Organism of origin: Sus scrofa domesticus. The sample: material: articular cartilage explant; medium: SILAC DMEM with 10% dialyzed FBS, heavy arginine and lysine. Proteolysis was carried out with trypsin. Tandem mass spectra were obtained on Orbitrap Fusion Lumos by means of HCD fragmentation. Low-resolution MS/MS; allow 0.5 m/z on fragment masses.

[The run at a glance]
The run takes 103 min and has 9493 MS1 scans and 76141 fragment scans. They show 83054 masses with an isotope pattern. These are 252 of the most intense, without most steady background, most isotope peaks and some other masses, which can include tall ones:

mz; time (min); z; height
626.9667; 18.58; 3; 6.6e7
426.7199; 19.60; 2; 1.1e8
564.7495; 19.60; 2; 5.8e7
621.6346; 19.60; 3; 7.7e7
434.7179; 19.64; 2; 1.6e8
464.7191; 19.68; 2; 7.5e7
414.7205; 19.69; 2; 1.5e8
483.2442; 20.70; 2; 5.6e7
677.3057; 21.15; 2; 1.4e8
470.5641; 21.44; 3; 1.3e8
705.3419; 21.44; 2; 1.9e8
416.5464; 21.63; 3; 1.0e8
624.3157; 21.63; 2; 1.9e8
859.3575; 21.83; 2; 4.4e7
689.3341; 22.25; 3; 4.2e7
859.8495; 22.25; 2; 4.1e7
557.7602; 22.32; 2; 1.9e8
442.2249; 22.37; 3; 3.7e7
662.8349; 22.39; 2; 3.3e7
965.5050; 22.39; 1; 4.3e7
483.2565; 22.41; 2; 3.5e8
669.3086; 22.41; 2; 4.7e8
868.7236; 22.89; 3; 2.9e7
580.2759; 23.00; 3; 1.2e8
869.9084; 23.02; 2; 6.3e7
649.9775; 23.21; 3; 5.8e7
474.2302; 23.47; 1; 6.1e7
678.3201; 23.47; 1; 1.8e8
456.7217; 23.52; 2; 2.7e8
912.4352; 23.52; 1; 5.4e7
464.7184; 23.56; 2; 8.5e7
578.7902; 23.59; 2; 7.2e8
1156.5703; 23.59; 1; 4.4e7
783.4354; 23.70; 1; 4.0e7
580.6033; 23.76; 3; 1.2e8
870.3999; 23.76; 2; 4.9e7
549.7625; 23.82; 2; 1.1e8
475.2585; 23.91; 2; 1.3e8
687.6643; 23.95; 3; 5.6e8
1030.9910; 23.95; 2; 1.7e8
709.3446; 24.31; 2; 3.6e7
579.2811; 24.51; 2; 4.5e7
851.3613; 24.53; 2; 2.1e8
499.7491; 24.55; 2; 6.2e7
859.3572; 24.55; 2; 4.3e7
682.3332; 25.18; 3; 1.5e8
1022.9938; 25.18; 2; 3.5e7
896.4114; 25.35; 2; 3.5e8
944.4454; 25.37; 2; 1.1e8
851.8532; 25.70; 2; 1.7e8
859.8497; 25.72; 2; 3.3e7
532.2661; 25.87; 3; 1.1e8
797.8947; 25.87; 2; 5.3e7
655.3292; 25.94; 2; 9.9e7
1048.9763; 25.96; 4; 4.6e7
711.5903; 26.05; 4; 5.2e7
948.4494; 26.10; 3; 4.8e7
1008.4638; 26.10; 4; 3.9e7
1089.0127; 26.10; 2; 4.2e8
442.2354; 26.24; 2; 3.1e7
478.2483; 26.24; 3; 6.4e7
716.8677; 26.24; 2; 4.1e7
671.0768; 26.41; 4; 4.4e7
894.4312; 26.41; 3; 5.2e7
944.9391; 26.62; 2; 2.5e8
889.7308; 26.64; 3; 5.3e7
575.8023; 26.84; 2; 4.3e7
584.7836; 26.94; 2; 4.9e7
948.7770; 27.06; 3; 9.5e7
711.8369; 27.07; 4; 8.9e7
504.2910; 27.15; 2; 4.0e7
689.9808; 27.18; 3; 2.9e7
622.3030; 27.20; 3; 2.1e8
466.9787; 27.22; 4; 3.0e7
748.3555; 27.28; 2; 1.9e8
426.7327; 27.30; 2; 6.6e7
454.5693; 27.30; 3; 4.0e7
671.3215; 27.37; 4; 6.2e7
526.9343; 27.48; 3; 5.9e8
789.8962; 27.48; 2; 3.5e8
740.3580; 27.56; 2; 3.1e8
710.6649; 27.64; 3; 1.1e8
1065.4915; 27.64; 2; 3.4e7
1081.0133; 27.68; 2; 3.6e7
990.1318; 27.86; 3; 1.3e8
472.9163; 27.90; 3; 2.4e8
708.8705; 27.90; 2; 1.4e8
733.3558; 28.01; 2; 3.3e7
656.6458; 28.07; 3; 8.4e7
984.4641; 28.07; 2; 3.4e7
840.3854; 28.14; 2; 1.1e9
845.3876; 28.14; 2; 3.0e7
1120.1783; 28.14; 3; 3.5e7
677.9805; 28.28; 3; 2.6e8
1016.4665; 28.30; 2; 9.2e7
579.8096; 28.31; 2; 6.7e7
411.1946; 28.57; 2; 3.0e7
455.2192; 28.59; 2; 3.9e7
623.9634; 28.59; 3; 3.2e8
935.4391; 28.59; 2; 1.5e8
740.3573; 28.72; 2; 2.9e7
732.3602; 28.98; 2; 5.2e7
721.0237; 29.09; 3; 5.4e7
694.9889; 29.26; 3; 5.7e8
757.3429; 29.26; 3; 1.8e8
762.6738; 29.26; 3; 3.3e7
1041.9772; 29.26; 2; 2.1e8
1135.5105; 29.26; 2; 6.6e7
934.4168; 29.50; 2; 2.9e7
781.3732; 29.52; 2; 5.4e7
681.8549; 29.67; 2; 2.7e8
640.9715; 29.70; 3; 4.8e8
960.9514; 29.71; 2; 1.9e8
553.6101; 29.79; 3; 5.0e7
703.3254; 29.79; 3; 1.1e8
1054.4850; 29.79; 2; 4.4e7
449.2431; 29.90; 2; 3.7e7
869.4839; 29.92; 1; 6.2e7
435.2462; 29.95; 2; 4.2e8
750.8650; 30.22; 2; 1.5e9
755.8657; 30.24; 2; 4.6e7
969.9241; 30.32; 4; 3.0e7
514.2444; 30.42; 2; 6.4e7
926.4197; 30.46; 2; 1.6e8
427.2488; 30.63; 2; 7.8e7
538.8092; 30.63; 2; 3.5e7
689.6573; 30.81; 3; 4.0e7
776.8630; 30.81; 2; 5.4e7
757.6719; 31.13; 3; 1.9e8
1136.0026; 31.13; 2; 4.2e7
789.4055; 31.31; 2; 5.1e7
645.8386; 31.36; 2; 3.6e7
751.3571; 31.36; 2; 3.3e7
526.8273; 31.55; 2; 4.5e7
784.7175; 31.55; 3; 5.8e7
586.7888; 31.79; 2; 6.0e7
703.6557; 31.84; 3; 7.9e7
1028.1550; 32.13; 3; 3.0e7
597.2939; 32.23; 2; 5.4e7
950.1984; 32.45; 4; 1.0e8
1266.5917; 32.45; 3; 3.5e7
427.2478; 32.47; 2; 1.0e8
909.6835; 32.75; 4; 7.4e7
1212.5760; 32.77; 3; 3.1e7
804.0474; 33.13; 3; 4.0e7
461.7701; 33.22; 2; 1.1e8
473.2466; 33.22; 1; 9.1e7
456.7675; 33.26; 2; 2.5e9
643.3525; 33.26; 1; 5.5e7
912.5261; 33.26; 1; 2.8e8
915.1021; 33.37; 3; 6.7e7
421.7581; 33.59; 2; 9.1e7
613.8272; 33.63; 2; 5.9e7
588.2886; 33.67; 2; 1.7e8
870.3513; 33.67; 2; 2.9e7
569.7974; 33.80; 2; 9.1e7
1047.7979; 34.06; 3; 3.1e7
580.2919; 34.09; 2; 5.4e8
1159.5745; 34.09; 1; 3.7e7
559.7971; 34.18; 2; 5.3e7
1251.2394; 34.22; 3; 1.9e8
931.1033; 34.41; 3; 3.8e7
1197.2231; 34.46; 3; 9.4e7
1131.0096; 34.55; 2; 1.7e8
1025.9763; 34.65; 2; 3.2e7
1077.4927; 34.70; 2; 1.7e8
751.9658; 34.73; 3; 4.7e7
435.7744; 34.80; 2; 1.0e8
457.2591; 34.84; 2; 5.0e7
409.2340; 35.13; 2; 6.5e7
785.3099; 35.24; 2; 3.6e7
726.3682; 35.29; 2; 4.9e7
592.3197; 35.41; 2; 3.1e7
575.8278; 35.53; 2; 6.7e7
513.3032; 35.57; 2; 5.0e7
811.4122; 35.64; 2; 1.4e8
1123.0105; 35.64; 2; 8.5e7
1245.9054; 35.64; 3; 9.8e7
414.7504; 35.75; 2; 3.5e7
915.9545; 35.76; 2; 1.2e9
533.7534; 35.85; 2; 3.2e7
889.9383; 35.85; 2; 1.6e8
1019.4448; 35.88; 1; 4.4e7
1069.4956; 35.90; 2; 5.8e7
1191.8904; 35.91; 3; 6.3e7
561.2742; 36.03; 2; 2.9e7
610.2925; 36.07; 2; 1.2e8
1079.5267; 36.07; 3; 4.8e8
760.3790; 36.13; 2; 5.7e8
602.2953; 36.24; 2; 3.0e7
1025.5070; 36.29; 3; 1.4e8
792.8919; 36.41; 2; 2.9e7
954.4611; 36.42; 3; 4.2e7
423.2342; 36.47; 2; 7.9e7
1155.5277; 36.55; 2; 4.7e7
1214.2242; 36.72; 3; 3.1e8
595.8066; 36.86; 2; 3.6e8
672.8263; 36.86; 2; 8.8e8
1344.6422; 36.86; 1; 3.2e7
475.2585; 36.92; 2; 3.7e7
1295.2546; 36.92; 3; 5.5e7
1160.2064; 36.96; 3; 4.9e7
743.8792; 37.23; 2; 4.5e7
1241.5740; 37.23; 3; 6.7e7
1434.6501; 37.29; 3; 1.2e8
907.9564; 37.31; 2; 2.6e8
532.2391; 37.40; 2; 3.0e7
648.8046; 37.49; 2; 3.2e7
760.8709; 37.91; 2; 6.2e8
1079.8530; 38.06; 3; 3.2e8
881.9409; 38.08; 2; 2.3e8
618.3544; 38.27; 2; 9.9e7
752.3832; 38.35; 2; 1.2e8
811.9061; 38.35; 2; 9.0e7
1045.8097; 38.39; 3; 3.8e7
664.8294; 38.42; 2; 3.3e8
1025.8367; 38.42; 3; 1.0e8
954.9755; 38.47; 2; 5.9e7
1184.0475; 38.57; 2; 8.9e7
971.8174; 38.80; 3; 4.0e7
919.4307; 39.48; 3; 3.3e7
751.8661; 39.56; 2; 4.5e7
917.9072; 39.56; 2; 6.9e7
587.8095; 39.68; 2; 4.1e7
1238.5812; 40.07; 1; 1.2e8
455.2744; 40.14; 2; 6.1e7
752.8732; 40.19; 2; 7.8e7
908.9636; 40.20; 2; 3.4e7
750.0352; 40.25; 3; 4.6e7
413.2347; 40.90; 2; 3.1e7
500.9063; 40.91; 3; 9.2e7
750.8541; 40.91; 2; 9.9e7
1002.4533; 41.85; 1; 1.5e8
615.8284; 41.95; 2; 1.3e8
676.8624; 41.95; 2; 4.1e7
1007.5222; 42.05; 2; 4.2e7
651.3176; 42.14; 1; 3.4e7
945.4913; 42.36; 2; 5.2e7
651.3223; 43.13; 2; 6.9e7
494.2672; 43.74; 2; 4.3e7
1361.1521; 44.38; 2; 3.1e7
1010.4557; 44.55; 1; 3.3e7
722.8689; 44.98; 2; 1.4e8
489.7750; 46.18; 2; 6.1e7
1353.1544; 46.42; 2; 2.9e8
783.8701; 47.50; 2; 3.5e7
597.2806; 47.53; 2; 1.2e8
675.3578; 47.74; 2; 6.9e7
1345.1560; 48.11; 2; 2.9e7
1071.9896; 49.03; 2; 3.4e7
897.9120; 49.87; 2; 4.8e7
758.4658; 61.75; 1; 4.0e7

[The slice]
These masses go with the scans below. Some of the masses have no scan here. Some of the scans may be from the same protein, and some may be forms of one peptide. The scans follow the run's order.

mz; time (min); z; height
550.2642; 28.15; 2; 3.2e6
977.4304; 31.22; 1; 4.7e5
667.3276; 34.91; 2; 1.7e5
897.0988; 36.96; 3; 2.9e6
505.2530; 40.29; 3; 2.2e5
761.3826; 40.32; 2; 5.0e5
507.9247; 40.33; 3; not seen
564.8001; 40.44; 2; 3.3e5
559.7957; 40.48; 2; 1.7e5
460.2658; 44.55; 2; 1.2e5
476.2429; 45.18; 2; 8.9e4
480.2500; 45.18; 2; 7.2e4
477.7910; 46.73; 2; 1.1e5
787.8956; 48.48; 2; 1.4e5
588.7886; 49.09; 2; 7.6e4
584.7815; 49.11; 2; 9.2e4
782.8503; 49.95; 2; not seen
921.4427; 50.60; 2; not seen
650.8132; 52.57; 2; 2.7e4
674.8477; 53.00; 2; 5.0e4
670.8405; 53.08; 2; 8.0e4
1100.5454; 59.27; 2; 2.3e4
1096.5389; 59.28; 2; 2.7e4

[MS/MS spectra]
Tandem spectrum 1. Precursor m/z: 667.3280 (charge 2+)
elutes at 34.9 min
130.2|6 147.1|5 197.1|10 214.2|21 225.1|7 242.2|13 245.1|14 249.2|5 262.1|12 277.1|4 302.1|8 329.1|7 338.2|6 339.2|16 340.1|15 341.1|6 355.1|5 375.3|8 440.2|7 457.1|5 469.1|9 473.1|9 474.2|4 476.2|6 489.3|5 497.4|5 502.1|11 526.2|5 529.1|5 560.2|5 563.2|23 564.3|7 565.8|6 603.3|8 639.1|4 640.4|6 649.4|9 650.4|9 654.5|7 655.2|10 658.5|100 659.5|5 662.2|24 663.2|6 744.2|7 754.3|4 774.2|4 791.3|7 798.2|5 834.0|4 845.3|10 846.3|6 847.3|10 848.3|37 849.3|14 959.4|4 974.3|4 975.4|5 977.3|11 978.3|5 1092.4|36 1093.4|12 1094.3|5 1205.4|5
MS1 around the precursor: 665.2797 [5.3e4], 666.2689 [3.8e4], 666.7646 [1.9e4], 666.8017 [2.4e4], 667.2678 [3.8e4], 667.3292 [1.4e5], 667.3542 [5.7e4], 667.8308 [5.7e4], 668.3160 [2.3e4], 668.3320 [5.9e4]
Annotated peaks: 147.1 y1 +K | 262.1 y2 +D | 375.3 y3 +I | 476.2 y4 +T | 563.2 y5 +S | 662.2 y6 +V | 791.3 y7 +E | 848.3 y8 +G | 977.3 y9 +E | 489.3 y9 2+ | 1092.4 y10 +D | 1205.4 y11 +L | 603.3 y11 2+ | 242.2 b2 +QL | 245.1 y2-NH3 | 774.2 y7-NH3 | 225.1 b2-NH3 | 339.2 b3-H2O | 469.1 b4-NH3 | 526.2 b5-NH3 | 655.2 b6-NH3 | 754.3 b7-NH3 | 214.2 a2 | 329.1 a3 | 658.5 precursor-H2O 2+ | 564.3 y5 isotope | 663.2 y6 isotope | 849.3 y8 isotope | 978.3 y9 isotope | 1093.4 y10 isotope
Call: QLDEGEVSTIDK [firm, 99%]

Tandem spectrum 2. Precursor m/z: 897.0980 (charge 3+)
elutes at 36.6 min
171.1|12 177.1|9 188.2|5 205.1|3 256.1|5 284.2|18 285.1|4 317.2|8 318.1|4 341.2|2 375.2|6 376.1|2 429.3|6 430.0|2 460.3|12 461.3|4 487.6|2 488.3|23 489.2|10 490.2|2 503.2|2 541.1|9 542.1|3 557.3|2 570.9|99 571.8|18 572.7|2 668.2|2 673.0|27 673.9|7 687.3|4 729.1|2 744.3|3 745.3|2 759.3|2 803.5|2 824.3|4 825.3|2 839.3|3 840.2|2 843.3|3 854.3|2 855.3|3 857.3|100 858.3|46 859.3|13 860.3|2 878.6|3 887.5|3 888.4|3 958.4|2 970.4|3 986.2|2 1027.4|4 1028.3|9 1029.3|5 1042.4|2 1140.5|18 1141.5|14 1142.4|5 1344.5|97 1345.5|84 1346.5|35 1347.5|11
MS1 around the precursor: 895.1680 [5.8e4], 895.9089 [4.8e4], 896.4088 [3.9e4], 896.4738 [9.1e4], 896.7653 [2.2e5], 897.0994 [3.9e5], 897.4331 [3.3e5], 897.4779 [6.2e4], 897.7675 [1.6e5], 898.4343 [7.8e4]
Annotated peaks: 1344.5 y15 | 673.0 y15 2+ | 171.1 b2 +LG | 687.3 b7 | 744.3 b8 +G | 887.5 b21 2+ | 970.4 y10-NH3
Call: LGTPTC[Carbamidomethyl]GGDDGLGGSGAAASAVAAAADRSR [speculative, 35%] / VAAVEC[Carbamidomethyl]GRANTC[Carbamidomethyl]ALSGLVC[Carbamidomethyl]AC[Carbamidomethyl]RHR via the M+1 peak [speculative, 10%]

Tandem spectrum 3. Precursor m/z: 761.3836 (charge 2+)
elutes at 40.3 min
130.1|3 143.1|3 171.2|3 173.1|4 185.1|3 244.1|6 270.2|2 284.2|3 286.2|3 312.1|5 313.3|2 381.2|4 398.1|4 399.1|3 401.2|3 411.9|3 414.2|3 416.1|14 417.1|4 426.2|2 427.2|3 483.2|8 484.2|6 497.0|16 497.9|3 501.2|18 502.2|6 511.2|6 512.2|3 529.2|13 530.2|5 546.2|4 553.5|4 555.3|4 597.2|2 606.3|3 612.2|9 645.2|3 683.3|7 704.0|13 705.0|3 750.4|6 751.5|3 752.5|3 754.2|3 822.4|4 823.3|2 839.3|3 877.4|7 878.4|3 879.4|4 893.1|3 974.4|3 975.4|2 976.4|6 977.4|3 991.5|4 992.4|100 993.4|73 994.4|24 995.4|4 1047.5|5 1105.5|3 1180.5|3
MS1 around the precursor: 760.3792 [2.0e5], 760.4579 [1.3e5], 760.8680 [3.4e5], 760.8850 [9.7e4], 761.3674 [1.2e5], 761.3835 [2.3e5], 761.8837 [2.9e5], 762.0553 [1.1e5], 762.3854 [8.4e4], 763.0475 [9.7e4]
Annotated peaks: 683.3 y6 | 877.4 y8 +GH | 976.4 y9 +V | 1180.5 y11 +GF | 704.0 y13 2+ +PE | 546.2 b5 | 645.2 b6 +V | 839.3 b8 +GH | 529.2 b5-NH3 | 185.1 a2 | 530.2 b5-NH3 isotope | 878.4 y8 isotope | 977.4 y9 isotope
Call: DPEGFVGHPVNAFK[Label:13C(6)15N(2)] [tentative, 60%]

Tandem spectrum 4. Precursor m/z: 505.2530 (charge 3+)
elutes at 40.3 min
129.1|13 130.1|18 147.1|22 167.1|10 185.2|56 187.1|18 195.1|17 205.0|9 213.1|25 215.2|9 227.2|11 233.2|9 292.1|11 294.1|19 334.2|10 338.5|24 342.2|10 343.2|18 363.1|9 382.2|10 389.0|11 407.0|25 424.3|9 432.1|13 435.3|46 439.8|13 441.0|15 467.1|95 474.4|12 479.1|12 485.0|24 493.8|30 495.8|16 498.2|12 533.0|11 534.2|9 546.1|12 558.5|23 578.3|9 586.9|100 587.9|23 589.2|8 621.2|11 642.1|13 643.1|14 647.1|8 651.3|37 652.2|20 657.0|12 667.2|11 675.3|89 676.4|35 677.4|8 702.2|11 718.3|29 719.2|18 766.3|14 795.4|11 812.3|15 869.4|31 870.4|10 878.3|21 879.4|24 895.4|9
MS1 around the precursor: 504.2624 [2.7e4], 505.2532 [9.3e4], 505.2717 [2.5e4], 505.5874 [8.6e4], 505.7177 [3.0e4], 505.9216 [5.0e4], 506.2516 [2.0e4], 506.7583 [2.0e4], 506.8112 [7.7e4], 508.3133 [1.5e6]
Annotated peaks: 147.1 y1 +K | 294.1 y2 +F | 479.1 y4 +NA | 578.3 y5 +V | 675.3 y6 +P | 869.4 y8 +GH | 435.3 y8 2+ | 558.5 y10 2+ +FV | 586.9 y11 2+ +G | 651.3 y12 2+ +E | 467.1 y13 3+ +P | 213.1 b2 +DP | 702.2 b7 | 185.2 a2 | 676.4 y6 isotope | 870.4 y8 isotope
Call: DPEGFVGHPVNAFK [firm, 99%]

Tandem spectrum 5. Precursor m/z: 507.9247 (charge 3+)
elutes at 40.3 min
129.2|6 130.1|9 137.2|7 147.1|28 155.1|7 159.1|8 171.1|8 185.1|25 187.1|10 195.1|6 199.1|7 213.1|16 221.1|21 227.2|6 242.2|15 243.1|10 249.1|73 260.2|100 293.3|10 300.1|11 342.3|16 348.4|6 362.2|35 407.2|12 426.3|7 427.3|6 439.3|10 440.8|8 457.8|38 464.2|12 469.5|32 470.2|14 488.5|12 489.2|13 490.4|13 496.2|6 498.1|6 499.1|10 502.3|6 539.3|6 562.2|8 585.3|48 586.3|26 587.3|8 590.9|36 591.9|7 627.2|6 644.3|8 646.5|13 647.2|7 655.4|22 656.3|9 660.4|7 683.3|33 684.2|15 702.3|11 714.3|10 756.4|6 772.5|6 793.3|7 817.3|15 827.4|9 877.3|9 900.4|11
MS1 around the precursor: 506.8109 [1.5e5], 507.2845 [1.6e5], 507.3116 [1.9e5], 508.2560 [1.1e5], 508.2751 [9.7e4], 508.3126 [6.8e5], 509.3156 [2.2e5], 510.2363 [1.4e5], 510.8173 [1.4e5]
Compared with scan 4, the neutral mass is about 8.02 Da heavier. Recurring here: that scan's b2 and b7. Shifted by that mass, divided by the ion's charge: that scan's y1 to 155.1, y6 to 683.3, y8 to 877.3, y8 2+ to 439.3, y10 2+ to 562.2.
Annotated peaks: 155.1 y1 +K[Label:13C(6)15N(2)] | 187.1 y3 2+ +AF | 683.3 y6 +PVN | 877.3 y8 +GH | 439.3 y8 2+ | 293.3 y8 3+ | 489.2 y9 2+ +V | 562.2 y10 2+ +F | 590.9 y11 2+ +G | 655.4 y12 2+ +E | 469.5 y13 3+ +P | 213.1 b2 +DP | 702.3 b7 | 137.2 y1-H2O | 470.2 y4-NH3 | 646.5 y12-H2O 2+ | 195.1 b2-H2O | 627.2 b6-H2O | 185.1 a2 | 342.3 b3 or y6 2+ | 684.2 y6 isotope
Call: DPEGFVGHPVNAFK[Label:13C(6)15N(2)] [firm, 99%]

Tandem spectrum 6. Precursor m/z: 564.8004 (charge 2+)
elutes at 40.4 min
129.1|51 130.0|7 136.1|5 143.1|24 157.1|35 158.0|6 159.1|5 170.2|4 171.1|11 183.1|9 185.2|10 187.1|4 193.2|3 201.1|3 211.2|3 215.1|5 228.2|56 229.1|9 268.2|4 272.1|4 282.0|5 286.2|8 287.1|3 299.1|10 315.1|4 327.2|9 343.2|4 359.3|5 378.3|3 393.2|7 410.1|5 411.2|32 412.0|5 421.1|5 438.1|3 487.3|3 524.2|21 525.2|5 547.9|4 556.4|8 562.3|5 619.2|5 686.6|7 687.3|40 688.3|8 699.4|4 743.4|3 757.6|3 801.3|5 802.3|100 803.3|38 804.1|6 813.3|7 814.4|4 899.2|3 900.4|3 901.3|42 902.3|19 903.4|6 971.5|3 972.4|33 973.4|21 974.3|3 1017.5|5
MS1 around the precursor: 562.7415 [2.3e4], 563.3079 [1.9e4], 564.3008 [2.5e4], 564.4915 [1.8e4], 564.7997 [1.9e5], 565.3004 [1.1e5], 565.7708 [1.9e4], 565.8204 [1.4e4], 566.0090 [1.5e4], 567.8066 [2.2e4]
Annotated peaks: 185.2 y1 +R[Label:13C(6)15N(4)] | 411.2 y3 +PE | 524.2 y4 +L | 687.3 y5 +Y | 802.3 y6 +D | 901.3 y7 +V | 972.4 y8 +A | 157.1 b2 +GV | 228.2 b3 +A | 327.2 b4 +V | 129.1 a2 | 299.1 a4 | 136.1 imm(Y) | 412.0 y3 isotope | 525.2 y4 isotope | 688.3 y5 isotope | 803.3 y6 isotope | 902.3 y7 isotope | 973.4 y8 isotope
Call: GVAVDYLPER[Label:13C(6)15N(4)] [firm, 99%]

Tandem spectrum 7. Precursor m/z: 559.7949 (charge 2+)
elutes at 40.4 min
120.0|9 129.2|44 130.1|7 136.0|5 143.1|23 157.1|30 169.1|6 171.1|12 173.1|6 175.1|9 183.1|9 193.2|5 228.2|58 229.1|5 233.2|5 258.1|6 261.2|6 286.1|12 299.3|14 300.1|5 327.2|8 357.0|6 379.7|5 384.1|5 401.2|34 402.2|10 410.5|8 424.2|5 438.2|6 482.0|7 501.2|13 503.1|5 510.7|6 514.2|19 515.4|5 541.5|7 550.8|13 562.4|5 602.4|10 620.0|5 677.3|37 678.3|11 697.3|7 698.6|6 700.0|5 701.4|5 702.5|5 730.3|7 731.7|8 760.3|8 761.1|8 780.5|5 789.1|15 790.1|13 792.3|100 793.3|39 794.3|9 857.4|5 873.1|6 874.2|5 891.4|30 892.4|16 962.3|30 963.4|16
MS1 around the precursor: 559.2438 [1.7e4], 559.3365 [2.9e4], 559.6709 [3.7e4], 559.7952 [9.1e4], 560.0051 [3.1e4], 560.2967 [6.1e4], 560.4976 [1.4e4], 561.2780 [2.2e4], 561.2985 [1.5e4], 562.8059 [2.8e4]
Relative to scan 6, the neutral mass is about 10.01 Da lighter. Shared peaks include that scan's b3 and b4. Moved by the same mass: that scan's y1 to 175.1, y3 to 401.2, y4 to 514.2, y5 to 677.3, y6 to 792.3.
Annotated peaks: 175.1 y1 +R | 401.2 y3 +PE | 514.2 y4 +L | 677.3 y5 +Y | 792.3 y6 +D | 891.4 y7 +V | 962.3 y8 +A | 228.2 b3 +GVA | 327.2 b4 +V | 286.1 y2-H2O | 384.1 y3-NH3 | 424.2 b5-H2O | 129.2 a2 | 157.1 b2 or y1-H2O | 550.8 precursor-H2O 2+ | 136.0 imm(Y) | 402.2 y3 isotope | 515.4 y4 isotope | 678.3 y5 isotope | 793.3 y6 isotope | 892.4 y7 isotope | 963.4 y8 isotope
Call: GVAVDYLPER [firm, 99%]

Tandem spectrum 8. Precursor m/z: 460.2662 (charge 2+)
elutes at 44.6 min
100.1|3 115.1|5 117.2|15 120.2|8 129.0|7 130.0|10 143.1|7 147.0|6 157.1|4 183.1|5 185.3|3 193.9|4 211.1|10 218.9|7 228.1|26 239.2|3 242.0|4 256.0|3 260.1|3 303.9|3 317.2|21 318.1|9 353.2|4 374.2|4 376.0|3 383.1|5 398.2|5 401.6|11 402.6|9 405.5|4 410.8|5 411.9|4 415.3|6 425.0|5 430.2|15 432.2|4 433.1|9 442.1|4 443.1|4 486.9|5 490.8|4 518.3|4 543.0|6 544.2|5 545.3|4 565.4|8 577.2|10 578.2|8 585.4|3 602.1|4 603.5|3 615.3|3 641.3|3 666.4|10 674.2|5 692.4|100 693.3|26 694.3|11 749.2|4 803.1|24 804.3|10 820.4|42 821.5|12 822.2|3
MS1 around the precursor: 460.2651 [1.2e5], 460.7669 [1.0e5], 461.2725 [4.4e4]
Annotated peaks: 147.0 y1 +K | 260.1 y2 +L | 317.2 y3 +G | 430.2 y4 +L | 577.2 y5 +F | 692.4 y6 +D | 820.4 y7 +Q | 228.1 b2 +VQ | 129.0 y1-H2O | 130.0 y1-NH3 | 211.1 b2-NH3 | 585.4 b5-H2O | 120.2 imm(F) | 693.3 y6 isotope | 821.5 y7 isotope
Call: VQDFLGLK [tentative, 50%] / VQDFLGIK [tentative, 50%]

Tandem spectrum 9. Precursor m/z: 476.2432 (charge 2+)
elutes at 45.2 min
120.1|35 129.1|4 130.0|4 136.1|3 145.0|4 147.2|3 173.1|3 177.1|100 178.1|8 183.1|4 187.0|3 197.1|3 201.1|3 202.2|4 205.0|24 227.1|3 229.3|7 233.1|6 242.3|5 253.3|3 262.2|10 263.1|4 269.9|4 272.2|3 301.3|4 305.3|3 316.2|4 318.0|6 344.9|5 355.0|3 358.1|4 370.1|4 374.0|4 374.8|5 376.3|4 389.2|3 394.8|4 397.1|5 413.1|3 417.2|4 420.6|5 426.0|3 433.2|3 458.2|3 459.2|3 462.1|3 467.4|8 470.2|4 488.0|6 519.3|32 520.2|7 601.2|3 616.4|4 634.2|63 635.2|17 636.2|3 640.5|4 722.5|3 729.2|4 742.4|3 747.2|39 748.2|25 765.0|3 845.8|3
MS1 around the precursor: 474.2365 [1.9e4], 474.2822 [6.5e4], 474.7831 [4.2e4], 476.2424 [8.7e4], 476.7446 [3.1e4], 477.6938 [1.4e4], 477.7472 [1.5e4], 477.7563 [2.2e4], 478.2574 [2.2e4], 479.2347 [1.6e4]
Annotated peaks: 147.2 y1 +K | 262.2 y2 +D | 519.3 y5 +GSL | 634.2 y6 +D | 747.2 y7 +L | 205.0 b2 +GF | 318.0 b3 +L | 433.2 b4 +D | 129.1 y1-H2O | 358.1 y3-NH3 | 187.0 b2-H2O | 177.1 a2 | 120.1 imm(F) | 520.2 y5 isotope | 635.2 y6 isotope
Call: GFLDGSLDK [firm, 99%]

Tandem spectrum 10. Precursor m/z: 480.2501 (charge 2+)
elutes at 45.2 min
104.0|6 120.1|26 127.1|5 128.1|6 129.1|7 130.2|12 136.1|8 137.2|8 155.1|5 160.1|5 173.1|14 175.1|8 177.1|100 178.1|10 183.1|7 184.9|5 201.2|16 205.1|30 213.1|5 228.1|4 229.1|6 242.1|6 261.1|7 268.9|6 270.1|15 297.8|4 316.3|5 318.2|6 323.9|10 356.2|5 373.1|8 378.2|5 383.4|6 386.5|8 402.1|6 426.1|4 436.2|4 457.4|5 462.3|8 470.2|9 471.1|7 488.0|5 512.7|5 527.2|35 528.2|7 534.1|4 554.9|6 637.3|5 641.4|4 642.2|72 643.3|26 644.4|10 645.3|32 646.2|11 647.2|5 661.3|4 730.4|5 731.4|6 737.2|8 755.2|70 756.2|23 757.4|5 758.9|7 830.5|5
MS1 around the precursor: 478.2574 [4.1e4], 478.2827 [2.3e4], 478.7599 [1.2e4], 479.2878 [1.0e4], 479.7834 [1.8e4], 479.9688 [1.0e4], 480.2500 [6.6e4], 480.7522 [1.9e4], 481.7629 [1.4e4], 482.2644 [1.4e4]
Relative to scan 9, this peptide measures about 8.01 Da heavier. Shared peaks include scan 9's b2 and b3. Shifted by that mass: scan 9's y1 to 155.1, y2 to 270.1, y5 to 527.2, y6 to 642.2, y7 to 755.2.
Annotated peaks: 155.1 y1 +K[Label:13C(6)15N(2)] | 270.1 y2 +D | 470.2 y4 +SL | 527.2 y5 +G | 642.2 y6 +D | 755.2 y7 +L | 205.1 b2 +GF | 318.2 b3 +L | 737.2 y7-H2O | 177.1 a2 | 120.1 imm(F) | 528.2 y5 isotope | 643.3 y6 isotope | 756.2 y7 isotope
Call: GFLDGSLDK[Label:13C(6)15N(2)] [firm, 99%]

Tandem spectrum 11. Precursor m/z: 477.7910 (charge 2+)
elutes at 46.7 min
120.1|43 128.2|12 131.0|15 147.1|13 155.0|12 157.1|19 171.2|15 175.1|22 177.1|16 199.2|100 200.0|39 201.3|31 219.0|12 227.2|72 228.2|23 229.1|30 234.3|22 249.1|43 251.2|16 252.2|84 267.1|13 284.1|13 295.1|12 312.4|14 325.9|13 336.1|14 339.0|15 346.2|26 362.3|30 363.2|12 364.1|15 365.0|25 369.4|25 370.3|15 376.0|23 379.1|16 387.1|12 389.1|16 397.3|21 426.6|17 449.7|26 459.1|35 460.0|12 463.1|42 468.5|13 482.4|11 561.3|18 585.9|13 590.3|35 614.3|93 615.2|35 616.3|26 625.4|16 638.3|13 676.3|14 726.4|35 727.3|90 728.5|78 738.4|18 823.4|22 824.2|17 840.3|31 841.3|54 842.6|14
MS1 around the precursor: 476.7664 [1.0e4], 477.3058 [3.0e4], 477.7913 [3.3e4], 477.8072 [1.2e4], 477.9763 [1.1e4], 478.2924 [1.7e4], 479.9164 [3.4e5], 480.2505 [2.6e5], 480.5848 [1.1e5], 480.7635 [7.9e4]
Annotated peaks: 155.0 y1 +K[Label:13C(6)15N(2)] | 252.2 y2 +P | 625.4 y5 +FII | 726.4 y6 +T | 841.3 y7 +D | 229.1 b2 +ID | 590.3 b5 +TFI | 459.1 b4-H2O | 120.1 imm(F) | 460.0 b4-H2O isotope
Call: IDTFIIPK[Label:13C(6)15N(2)] [firm, 99%]

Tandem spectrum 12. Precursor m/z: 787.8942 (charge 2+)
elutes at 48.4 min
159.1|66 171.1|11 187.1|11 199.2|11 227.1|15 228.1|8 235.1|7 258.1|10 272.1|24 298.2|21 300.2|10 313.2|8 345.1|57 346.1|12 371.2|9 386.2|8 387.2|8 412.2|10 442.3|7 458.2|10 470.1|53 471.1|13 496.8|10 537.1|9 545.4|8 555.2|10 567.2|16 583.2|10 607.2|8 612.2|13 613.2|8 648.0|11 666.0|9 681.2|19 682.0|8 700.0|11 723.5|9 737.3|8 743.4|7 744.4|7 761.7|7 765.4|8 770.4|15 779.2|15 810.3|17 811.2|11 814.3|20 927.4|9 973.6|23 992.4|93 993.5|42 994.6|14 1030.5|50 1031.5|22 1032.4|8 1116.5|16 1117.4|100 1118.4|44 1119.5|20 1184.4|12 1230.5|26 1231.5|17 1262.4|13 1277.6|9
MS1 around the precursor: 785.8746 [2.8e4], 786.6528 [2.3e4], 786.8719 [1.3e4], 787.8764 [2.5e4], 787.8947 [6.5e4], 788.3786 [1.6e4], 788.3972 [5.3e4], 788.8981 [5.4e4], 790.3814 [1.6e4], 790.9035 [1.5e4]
Annotated peaks: 272.1 y2 +SR[Label:13C(6)15N(4)] | 371.2 y3 +V | 470.1 y4 +V | 567.2 y5 +P | 681.2 y6 +N | 810.3 y7 +E | 973.6 y8 +Y | 1030.5 y9 +G | 1117.4 y10 +S | 1230.5 y11 +L | 744.4 y13 2+ +AW | 345.1 b3 +SAW | 458.2 b4 +L | 545.4 b5 +S | 765.4 b7 +GY | 159.1 imm(W) | 471.1 y4 isotope | 811.2 y7 isotope | 1031.5 y9 isotope | 1118.4 y10 isotope | 1231.5 y11 isotope
Call: SAWLSGYENPVVSR[Label:13C(6)15N(4)] [firm, 99%]

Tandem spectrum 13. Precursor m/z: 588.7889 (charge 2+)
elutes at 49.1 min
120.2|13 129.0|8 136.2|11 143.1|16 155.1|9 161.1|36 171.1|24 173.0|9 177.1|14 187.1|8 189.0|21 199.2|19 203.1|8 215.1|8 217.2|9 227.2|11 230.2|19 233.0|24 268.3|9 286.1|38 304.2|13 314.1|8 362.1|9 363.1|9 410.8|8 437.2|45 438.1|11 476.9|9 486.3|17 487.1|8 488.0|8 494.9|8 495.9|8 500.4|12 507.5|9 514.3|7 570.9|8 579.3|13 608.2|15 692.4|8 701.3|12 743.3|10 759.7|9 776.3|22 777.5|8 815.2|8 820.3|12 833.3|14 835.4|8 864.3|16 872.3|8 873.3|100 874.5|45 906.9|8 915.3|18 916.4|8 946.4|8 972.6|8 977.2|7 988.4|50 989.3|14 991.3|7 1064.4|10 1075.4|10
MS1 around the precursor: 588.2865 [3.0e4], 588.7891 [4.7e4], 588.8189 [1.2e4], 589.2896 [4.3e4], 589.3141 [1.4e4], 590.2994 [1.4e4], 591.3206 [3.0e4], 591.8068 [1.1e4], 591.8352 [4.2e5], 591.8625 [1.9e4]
Annotated peaks: 155.1 y1 +K[Label:13C(6)15N(2)] | 500.4 y4 +TML | 776.3 y6 +FE | 873.3 y7 +P | 437.2 y7 2+ | 988.4 y8 +D | 494.9 y8 2+ | 1075.4 y9 +S | 189.0 b2 +TS | 304.2 b3 +D | 286.1 b3-H2O | 161.1 a2 | 777.5 y6 isotope | 874.5 y7 isotope | 989.3 y8 isotope
Call: TSDPFETMLK[Label:13C(6)15N(2)] [firm, 99%]

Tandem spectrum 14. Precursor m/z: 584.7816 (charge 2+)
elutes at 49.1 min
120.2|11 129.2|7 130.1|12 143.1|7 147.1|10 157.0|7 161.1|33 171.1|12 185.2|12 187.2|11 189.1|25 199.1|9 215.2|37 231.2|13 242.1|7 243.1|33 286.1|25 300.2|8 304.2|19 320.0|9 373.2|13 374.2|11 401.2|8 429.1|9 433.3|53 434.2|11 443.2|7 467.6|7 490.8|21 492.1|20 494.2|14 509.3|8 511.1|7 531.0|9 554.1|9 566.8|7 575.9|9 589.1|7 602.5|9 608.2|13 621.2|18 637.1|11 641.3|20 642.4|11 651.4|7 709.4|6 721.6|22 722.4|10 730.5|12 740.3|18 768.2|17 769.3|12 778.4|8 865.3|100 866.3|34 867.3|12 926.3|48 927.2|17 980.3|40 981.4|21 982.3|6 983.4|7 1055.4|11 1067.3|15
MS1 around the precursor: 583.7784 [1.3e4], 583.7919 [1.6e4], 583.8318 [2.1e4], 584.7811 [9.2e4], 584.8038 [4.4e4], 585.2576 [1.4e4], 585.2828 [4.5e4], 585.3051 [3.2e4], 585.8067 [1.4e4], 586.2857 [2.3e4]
Relative to scan 13, this peptide measures about 8.01 Da lighter. Shifted by that mass, divided by the ion's charge: that scan's y1 to 147.1, y4 to 492.1, y6 to 768.2, y7 to 865.3, y7 2+ to 433.3.
Annotated peaks: 147.1 y1 +K | 492.1 y4 +TML | 621.2 y5 +E | 768.2 y6 +F | 865.3 y7 +P | 433.3 y7 2+ | 980.3 y8 +D | 490.8 y8 2+ | 1067.3 y9 +S | 401.2 b4 | 242.1 y2-H2O | 161.1 a2 | 373.2 y3-H2O or a4 | 575.9 precursor-H2O 2+ | 866.3 y7 isotope | 981.4 y8 isotope
Call: TSDPFETMLK [firm, 99%]

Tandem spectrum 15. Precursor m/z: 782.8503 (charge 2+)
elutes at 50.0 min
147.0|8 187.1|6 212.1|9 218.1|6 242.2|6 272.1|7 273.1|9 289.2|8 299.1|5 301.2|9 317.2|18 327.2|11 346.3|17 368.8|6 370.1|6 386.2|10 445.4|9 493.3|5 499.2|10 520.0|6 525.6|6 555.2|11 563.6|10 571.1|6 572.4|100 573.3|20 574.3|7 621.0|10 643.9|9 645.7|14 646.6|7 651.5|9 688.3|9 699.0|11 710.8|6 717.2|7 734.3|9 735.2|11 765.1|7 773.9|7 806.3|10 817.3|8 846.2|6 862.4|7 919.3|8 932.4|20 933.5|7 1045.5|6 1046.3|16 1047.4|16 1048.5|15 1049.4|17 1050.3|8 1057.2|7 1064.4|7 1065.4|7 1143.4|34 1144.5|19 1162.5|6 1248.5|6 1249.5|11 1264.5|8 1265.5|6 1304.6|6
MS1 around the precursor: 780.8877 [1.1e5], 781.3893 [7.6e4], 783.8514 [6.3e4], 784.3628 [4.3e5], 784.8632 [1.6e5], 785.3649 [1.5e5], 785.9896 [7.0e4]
Annotated peaks: 147.0 y1 +K | 218.1 y2 +A | 289.2 y3 +A | 346.3 y4 +G | 445.4 y5 +V | 688.3 y7 +DQ | 817.3 y8 +E | 932.4 y9 +D | 1046.3 y10 +N | 1143.4 y11 +P | 572.4 y11 2+ | 645.7 y12 2+ +F | 272.1 y3-NH3 | 555.2 y6-H2O | 1248.5 a11 | 773.9 precursor-H2O 2+ | 933.5 y9 isotope | 1144.5 y11 isotope
Call: [Gln->pyro-Glu]-QYFPNDEDQVGAAK [firm, 99%]

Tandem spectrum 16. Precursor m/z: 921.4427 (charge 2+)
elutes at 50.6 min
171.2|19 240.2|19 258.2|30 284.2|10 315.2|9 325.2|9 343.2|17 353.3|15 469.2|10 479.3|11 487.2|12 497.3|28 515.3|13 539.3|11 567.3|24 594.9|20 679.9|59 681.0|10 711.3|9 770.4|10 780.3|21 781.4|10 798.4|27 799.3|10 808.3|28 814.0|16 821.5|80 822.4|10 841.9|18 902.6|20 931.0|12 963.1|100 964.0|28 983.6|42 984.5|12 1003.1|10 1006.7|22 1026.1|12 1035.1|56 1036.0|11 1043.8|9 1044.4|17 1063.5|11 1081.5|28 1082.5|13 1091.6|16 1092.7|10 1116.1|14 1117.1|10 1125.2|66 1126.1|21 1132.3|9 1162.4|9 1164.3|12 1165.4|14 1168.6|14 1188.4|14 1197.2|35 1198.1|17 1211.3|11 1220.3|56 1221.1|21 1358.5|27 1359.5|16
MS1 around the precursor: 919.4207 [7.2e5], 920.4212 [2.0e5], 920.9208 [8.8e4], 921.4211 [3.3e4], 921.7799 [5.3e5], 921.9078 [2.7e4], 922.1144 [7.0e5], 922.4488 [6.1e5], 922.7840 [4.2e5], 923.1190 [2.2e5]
Annotated peaks: no assignments
Call: unknown

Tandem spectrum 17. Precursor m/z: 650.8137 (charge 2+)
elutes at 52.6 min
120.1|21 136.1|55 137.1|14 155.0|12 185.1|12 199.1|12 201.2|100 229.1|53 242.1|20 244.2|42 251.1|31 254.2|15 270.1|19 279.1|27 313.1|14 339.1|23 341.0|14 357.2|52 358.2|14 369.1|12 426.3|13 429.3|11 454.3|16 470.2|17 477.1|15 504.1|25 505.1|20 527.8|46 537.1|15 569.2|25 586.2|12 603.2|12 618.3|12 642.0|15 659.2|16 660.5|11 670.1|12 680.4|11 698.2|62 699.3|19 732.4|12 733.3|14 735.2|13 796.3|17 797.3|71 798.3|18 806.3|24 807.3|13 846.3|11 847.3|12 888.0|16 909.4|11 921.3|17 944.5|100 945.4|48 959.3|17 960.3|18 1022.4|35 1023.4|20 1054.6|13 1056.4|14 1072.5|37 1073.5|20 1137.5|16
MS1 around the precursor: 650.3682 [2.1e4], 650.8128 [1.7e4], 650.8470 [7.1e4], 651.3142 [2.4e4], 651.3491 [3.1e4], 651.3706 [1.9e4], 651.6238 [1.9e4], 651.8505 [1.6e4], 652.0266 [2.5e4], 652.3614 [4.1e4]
Annotated peaks: 155.0 y1 +K[Label:13C(6)15N(2)] | 270.1 y2 +D | 659.2 y5 +YIL | 806.3 y6 +F | 921.3 y7 +D | 1022.4 y8 +T | 1137.5 y9 +D | 569.2 y9 2+ | 279.1 b2 +YD | 477.1 b4-H2O | 251.1 a2 | 120.1 imm(F) | 807.3 y6 isotope | 1023.4 y8 isotope
Call: YDTDFYILDK[Label:13C(6)15N(2)] [firm, 99%]

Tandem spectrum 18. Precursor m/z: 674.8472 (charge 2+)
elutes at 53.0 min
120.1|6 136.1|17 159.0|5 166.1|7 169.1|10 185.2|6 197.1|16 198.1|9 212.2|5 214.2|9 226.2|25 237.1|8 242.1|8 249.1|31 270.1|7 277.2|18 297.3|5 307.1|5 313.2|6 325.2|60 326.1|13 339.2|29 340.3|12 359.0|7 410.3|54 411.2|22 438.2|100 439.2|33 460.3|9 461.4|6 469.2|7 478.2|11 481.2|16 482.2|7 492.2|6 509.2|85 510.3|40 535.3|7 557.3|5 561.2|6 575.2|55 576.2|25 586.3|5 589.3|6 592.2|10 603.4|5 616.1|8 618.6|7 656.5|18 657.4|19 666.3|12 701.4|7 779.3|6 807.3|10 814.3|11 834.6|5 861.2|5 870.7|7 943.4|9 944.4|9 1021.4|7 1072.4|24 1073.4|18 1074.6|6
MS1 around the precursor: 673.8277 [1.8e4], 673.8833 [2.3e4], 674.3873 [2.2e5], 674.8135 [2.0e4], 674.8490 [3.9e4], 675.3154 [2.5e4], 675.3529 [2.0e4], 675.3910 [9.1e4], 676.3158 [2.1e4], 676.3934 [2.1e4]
Annotated peaks: 212.2 y2 +GK[Label:13C(6)15N(2)] | 359.0 y3 +F | 586.3 y5 +QV | 701.4 y6 +D | 814.3 y7 +I | 943.4 y8 +E | 1072.4 y9 +E | 277.2 b2 +LY | 535.3 b4 +EE | 249.1 a2 | 120.1 imm(F) | 136.1 imm(Y) | 1073.4 y9 isotope
Call: LYEEIDQVFGK[Label:13C(6)15N(2)] [good, 90%]

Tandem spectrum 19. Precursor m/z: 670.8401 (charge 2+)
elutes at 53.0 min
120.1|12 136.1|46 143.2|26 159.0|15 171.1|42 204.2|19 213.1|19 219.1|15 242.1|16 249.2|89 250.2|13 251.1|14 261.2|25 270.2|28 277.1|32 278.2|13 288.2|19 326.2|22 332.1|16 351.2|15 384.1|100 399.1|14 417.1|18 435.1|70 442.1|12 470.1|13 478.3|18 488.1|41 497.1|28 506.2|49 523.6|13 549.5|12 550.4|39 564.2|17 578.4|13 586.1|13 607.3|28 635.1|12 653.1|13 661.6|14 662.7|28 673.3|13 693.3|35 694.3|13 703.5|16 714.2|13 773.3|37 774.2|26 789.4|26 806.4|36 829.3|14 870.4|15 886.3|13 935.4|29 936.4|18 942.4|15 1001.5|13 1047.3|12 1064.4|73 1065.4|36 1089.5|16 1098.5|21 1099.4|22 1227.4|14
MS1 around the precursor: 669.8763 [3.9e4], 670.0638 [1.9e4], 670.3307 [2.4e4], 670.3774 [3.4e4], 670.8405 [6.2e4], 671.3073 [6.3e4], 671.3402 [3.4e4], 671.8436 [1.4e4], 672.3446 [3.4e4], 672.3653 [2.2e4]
Against scan 18, the neutral mass is about 8.01 Da lighter. The peaks in common include scan 18's b2. Moved by the same mass: scan 18's y2 to 204.2, y3 to 351.2, y5 to 578.4, y6 to 693.3, y7 to 806.4.
Annotated peaks: 204.2 y2 +GK | 351.2 y3 +F | 578.4 y5 +QV | 693.3 y6 +D | 806.4 y7 +I | 935.4 y8 +E | 1064.4 y9 +E | 1227.4 y10 +Y | 277.1 b2 +LY | 249.2 a2 | 661.6 precursor-H2O 2+ | 120.1 imm(F) | 136.1 imm(Y) | 694.3 y6 isotope | 936.4 y8 isotope | 1065.4 y9 isotope
Call: LYEEIDQVFGK [firm, 99%]

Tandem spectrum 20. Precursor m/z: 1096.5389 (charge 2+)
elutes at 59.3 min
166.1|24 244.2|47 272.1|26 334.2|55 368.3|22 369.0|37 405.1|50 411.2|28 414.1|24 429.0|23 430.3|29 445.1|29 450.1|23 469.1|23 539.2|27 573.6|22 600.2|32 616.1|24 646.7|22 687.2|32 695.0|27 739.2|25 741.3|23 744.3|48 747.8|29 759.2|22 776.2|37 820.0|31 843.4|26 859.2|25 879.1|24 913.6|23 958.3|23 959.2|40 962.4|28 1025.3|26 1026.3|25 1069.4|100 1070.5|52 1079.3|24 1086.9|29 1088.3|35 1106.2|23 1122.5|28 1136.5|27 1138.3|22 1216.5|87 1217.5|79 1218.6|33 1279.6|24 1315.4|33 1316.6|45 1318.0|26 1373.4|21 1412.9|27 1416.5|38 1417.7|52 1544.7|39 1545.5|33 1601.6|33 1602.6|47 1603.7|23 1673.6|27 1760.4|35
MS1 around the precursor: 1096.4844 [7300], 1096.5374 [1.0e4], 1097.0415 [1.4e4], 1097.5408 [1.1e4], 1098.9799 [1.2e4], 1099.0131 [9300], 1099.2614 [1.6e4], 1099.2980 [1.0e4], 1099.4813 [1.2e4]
Annotated peaks: 244.2 y2 +PK | 430.3 y3 +W | 616.1 y5 +SV | 687.2 y6 +A | 744.3 y7 +G | 843.4 y8 +V | 1069.4 y10 +PE | 1216.5 y11 +F | 1315.4 y12 +V | 1416.5 y13 +T | 1544.7 y15 +GA | 1601.6 y16 +G | 334.2 b3 +MSD | 776.2 b9 | 859.2 b10-H2O | 958.3 b11-H2O | 405.1 a4 | 1088.3 precursor-NH3 2+ | 1070.5 y10 isotope | 1217.5 y11 isotope | 1545.5 y15 isotope
Call: MSDVSAGGATVFPEVGASVWPK [firm, 99%]

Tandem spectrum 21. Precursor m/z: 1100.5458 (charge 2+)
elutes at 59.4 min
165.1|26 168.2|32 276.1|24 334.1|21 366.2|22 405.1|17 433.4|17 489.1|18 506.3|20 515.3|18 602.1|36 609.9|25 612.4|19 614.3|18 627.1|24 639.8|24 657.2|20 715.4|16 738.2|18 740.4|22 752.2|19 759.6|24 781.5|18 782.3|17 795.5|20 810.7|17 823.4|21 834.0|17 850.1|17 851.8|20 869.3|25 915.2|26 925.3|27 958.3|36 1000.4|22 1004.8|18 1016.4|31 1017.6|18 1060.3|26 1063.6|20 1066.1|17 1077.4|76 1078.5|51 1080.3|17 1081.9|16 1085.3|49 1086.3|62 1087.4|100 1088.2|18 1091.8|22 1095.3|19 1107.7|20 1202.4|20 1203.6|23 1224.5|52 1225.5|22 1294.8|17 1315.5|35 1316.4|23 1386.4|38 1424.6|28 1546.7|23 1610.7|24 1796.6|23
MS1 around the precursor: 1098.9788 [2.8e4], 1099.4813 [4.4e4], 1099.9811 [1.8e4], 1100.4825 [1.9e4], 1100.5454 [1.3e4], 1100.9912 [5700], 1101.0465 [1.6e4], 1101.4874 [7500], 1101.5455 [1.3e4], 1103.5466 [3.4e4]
Against scan 20, the neutral mass is about 8.01 Da heavier. Recurring here: scan 20's b3. Moved by the same mass: scan 20's y7 to 752.2, y10 to 1077.4, y11 to 1224.5, y13 to 1424.6.
Annotated peaks: 752.2 y7 | 1077.4 y10 +PEV | 1224.5 y11 +F | 1424.6 y13 +TV | 334.1 b3 +MSD | 958.3 b11-H2O | 1202.4 b13-H2O | 405.1 a4 | 1078.5 y10 isotope | 1225.5 y11 isotope
Call: MSDVSAGGATVFPEVGASVWPK[Label:13C(6)15N(2)] [tentative, 60%]

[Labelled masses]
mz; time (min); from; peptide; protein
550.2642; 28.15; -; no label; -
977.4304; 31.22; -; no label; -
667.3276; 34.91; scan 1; QLDEGEVSTIDK; Prolyl 4-hydroxylase subunit alpha-1 (A0A8D0IID7)
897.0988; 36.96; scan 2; LGTPTC[Carbamidomethyl]GGDDGLGGSGAAASAVAAAADRSR (only a guess); Sulfotransferase domain-containing protein (A0A8D0X8W5), if the peptide is right
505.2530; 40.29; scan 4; DPEGFVGHPVNAFK; Prolyl 4-hydroxylase subunit alpha-1 (A0A8D0IID7)
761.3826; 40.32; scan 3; DPEGFVGHPVNAFK[Label:13C(6)15N(2)] (uncertain); Prolyl 4-hydroxylase subunit alpha-1 (A0A8D0IID7), if the peptide is right
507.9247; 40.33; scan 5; DPEGFVGHPVNAFK[Label:13C(6)15N(2)]; Prolyl 4-hydroxylase subunit alpha-1 (A0A8D0IID7)
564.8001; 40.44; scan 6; GVAVDYLPER[Label:13C(6)15N(4)]; Prolyl 4-hydroxylase subunit alpha-1 (A0A8D0IID7)
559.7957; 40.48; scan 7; GVAVDYLPER; Prolyl 4-hydroxylase subunit alpha-1 (A0A8D0IID7)
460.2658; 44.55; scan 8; VQDFLGLK (I or L uncertain); Sulfotransferase domain-containing protein (A0A8D0X8W5)
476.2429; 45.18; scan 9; GFLDGSLDK; Neurobeachin like 1 (A0A8D1GDY9)
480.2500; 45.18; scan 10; GFLDGSLDK[Label:13C(6)15N(2)]; Neurobeachin like 1 (A0A8D1GDY9)
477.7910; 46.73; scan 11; IDTFIIPK[Label:13C(6)15N(2)]; Neurobeachin like 1 (A0A8D1GDY9)
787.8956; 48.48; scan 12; SAWLSGYENPVVSR[Label:13C(6)15N(4)]; Prolyl 4-hydroxylase subunit alpha-1 (A0A8D0IID7)
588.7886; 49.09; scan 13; TSDPFETMLK[Label:13C(6)15N(2)]; Neurobeachin like 1 (A0A8D1GDY9)
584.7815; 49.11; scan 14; TSDPFETMLK; Neurobeachin like 1 (A0A8D1GDY9)
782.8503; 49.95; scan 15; [Gln->pyro-Glu]-QYFPNDEDQVGAAK; Prolyl 4-hydroxylase subunit alpha-1 (A0A8D0IID7)
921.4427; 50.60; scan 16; no label; -
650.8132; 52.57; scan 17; YDTDFYILDK[Label:13C(6)15N(2)]; Aspartate--tRNA ligase, cytoplasmic (F1S0D9)
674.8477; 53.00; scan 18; LYEEIDQVFGK[Label:13C(6)15N(2)]; Neurobeachin like 1 (A0A8D1GDY9)
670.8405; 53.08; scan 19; LYEEIDQVFGK; Neurobeachin like 1 (A0A8D1GDY9)
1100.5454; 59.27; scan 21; MSDVSAGGATVFPEVGASVWPK[Label:13C(6)15N(2)] (uncertain); Prolyl 4-hydroxylase subunit alpha-1 (A0A8D0IID7), if the peptide is right
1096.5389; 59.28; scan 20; MSDVSAGGATVFPEVGASVWPK; Prolyl 4-hydroxylase subunit alpha-1 (A0A8D0IID7)

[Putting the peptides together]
- Scans 1, 4, 5, 6, 7, 12, 15 and 20: 6 peptides of Prolyl 4-hydroxylase subunit alpha-1 (A0A8D0IID7). These scans cover residues 73-86, 119-132, 193-204, 277-286, 383-396 and 457-478 of its 534 residues. Scans 3 and 21 may belong here too.
- Scans 9, 10, 11, 13, 14, 18 and 19: 4 peptides of Neurobeachin like 1 (A0A8D1GDY9). These scans cover residues 2831-2840, 2943-2951, 3037-3047 and 3088-3095 of its 3160 residues.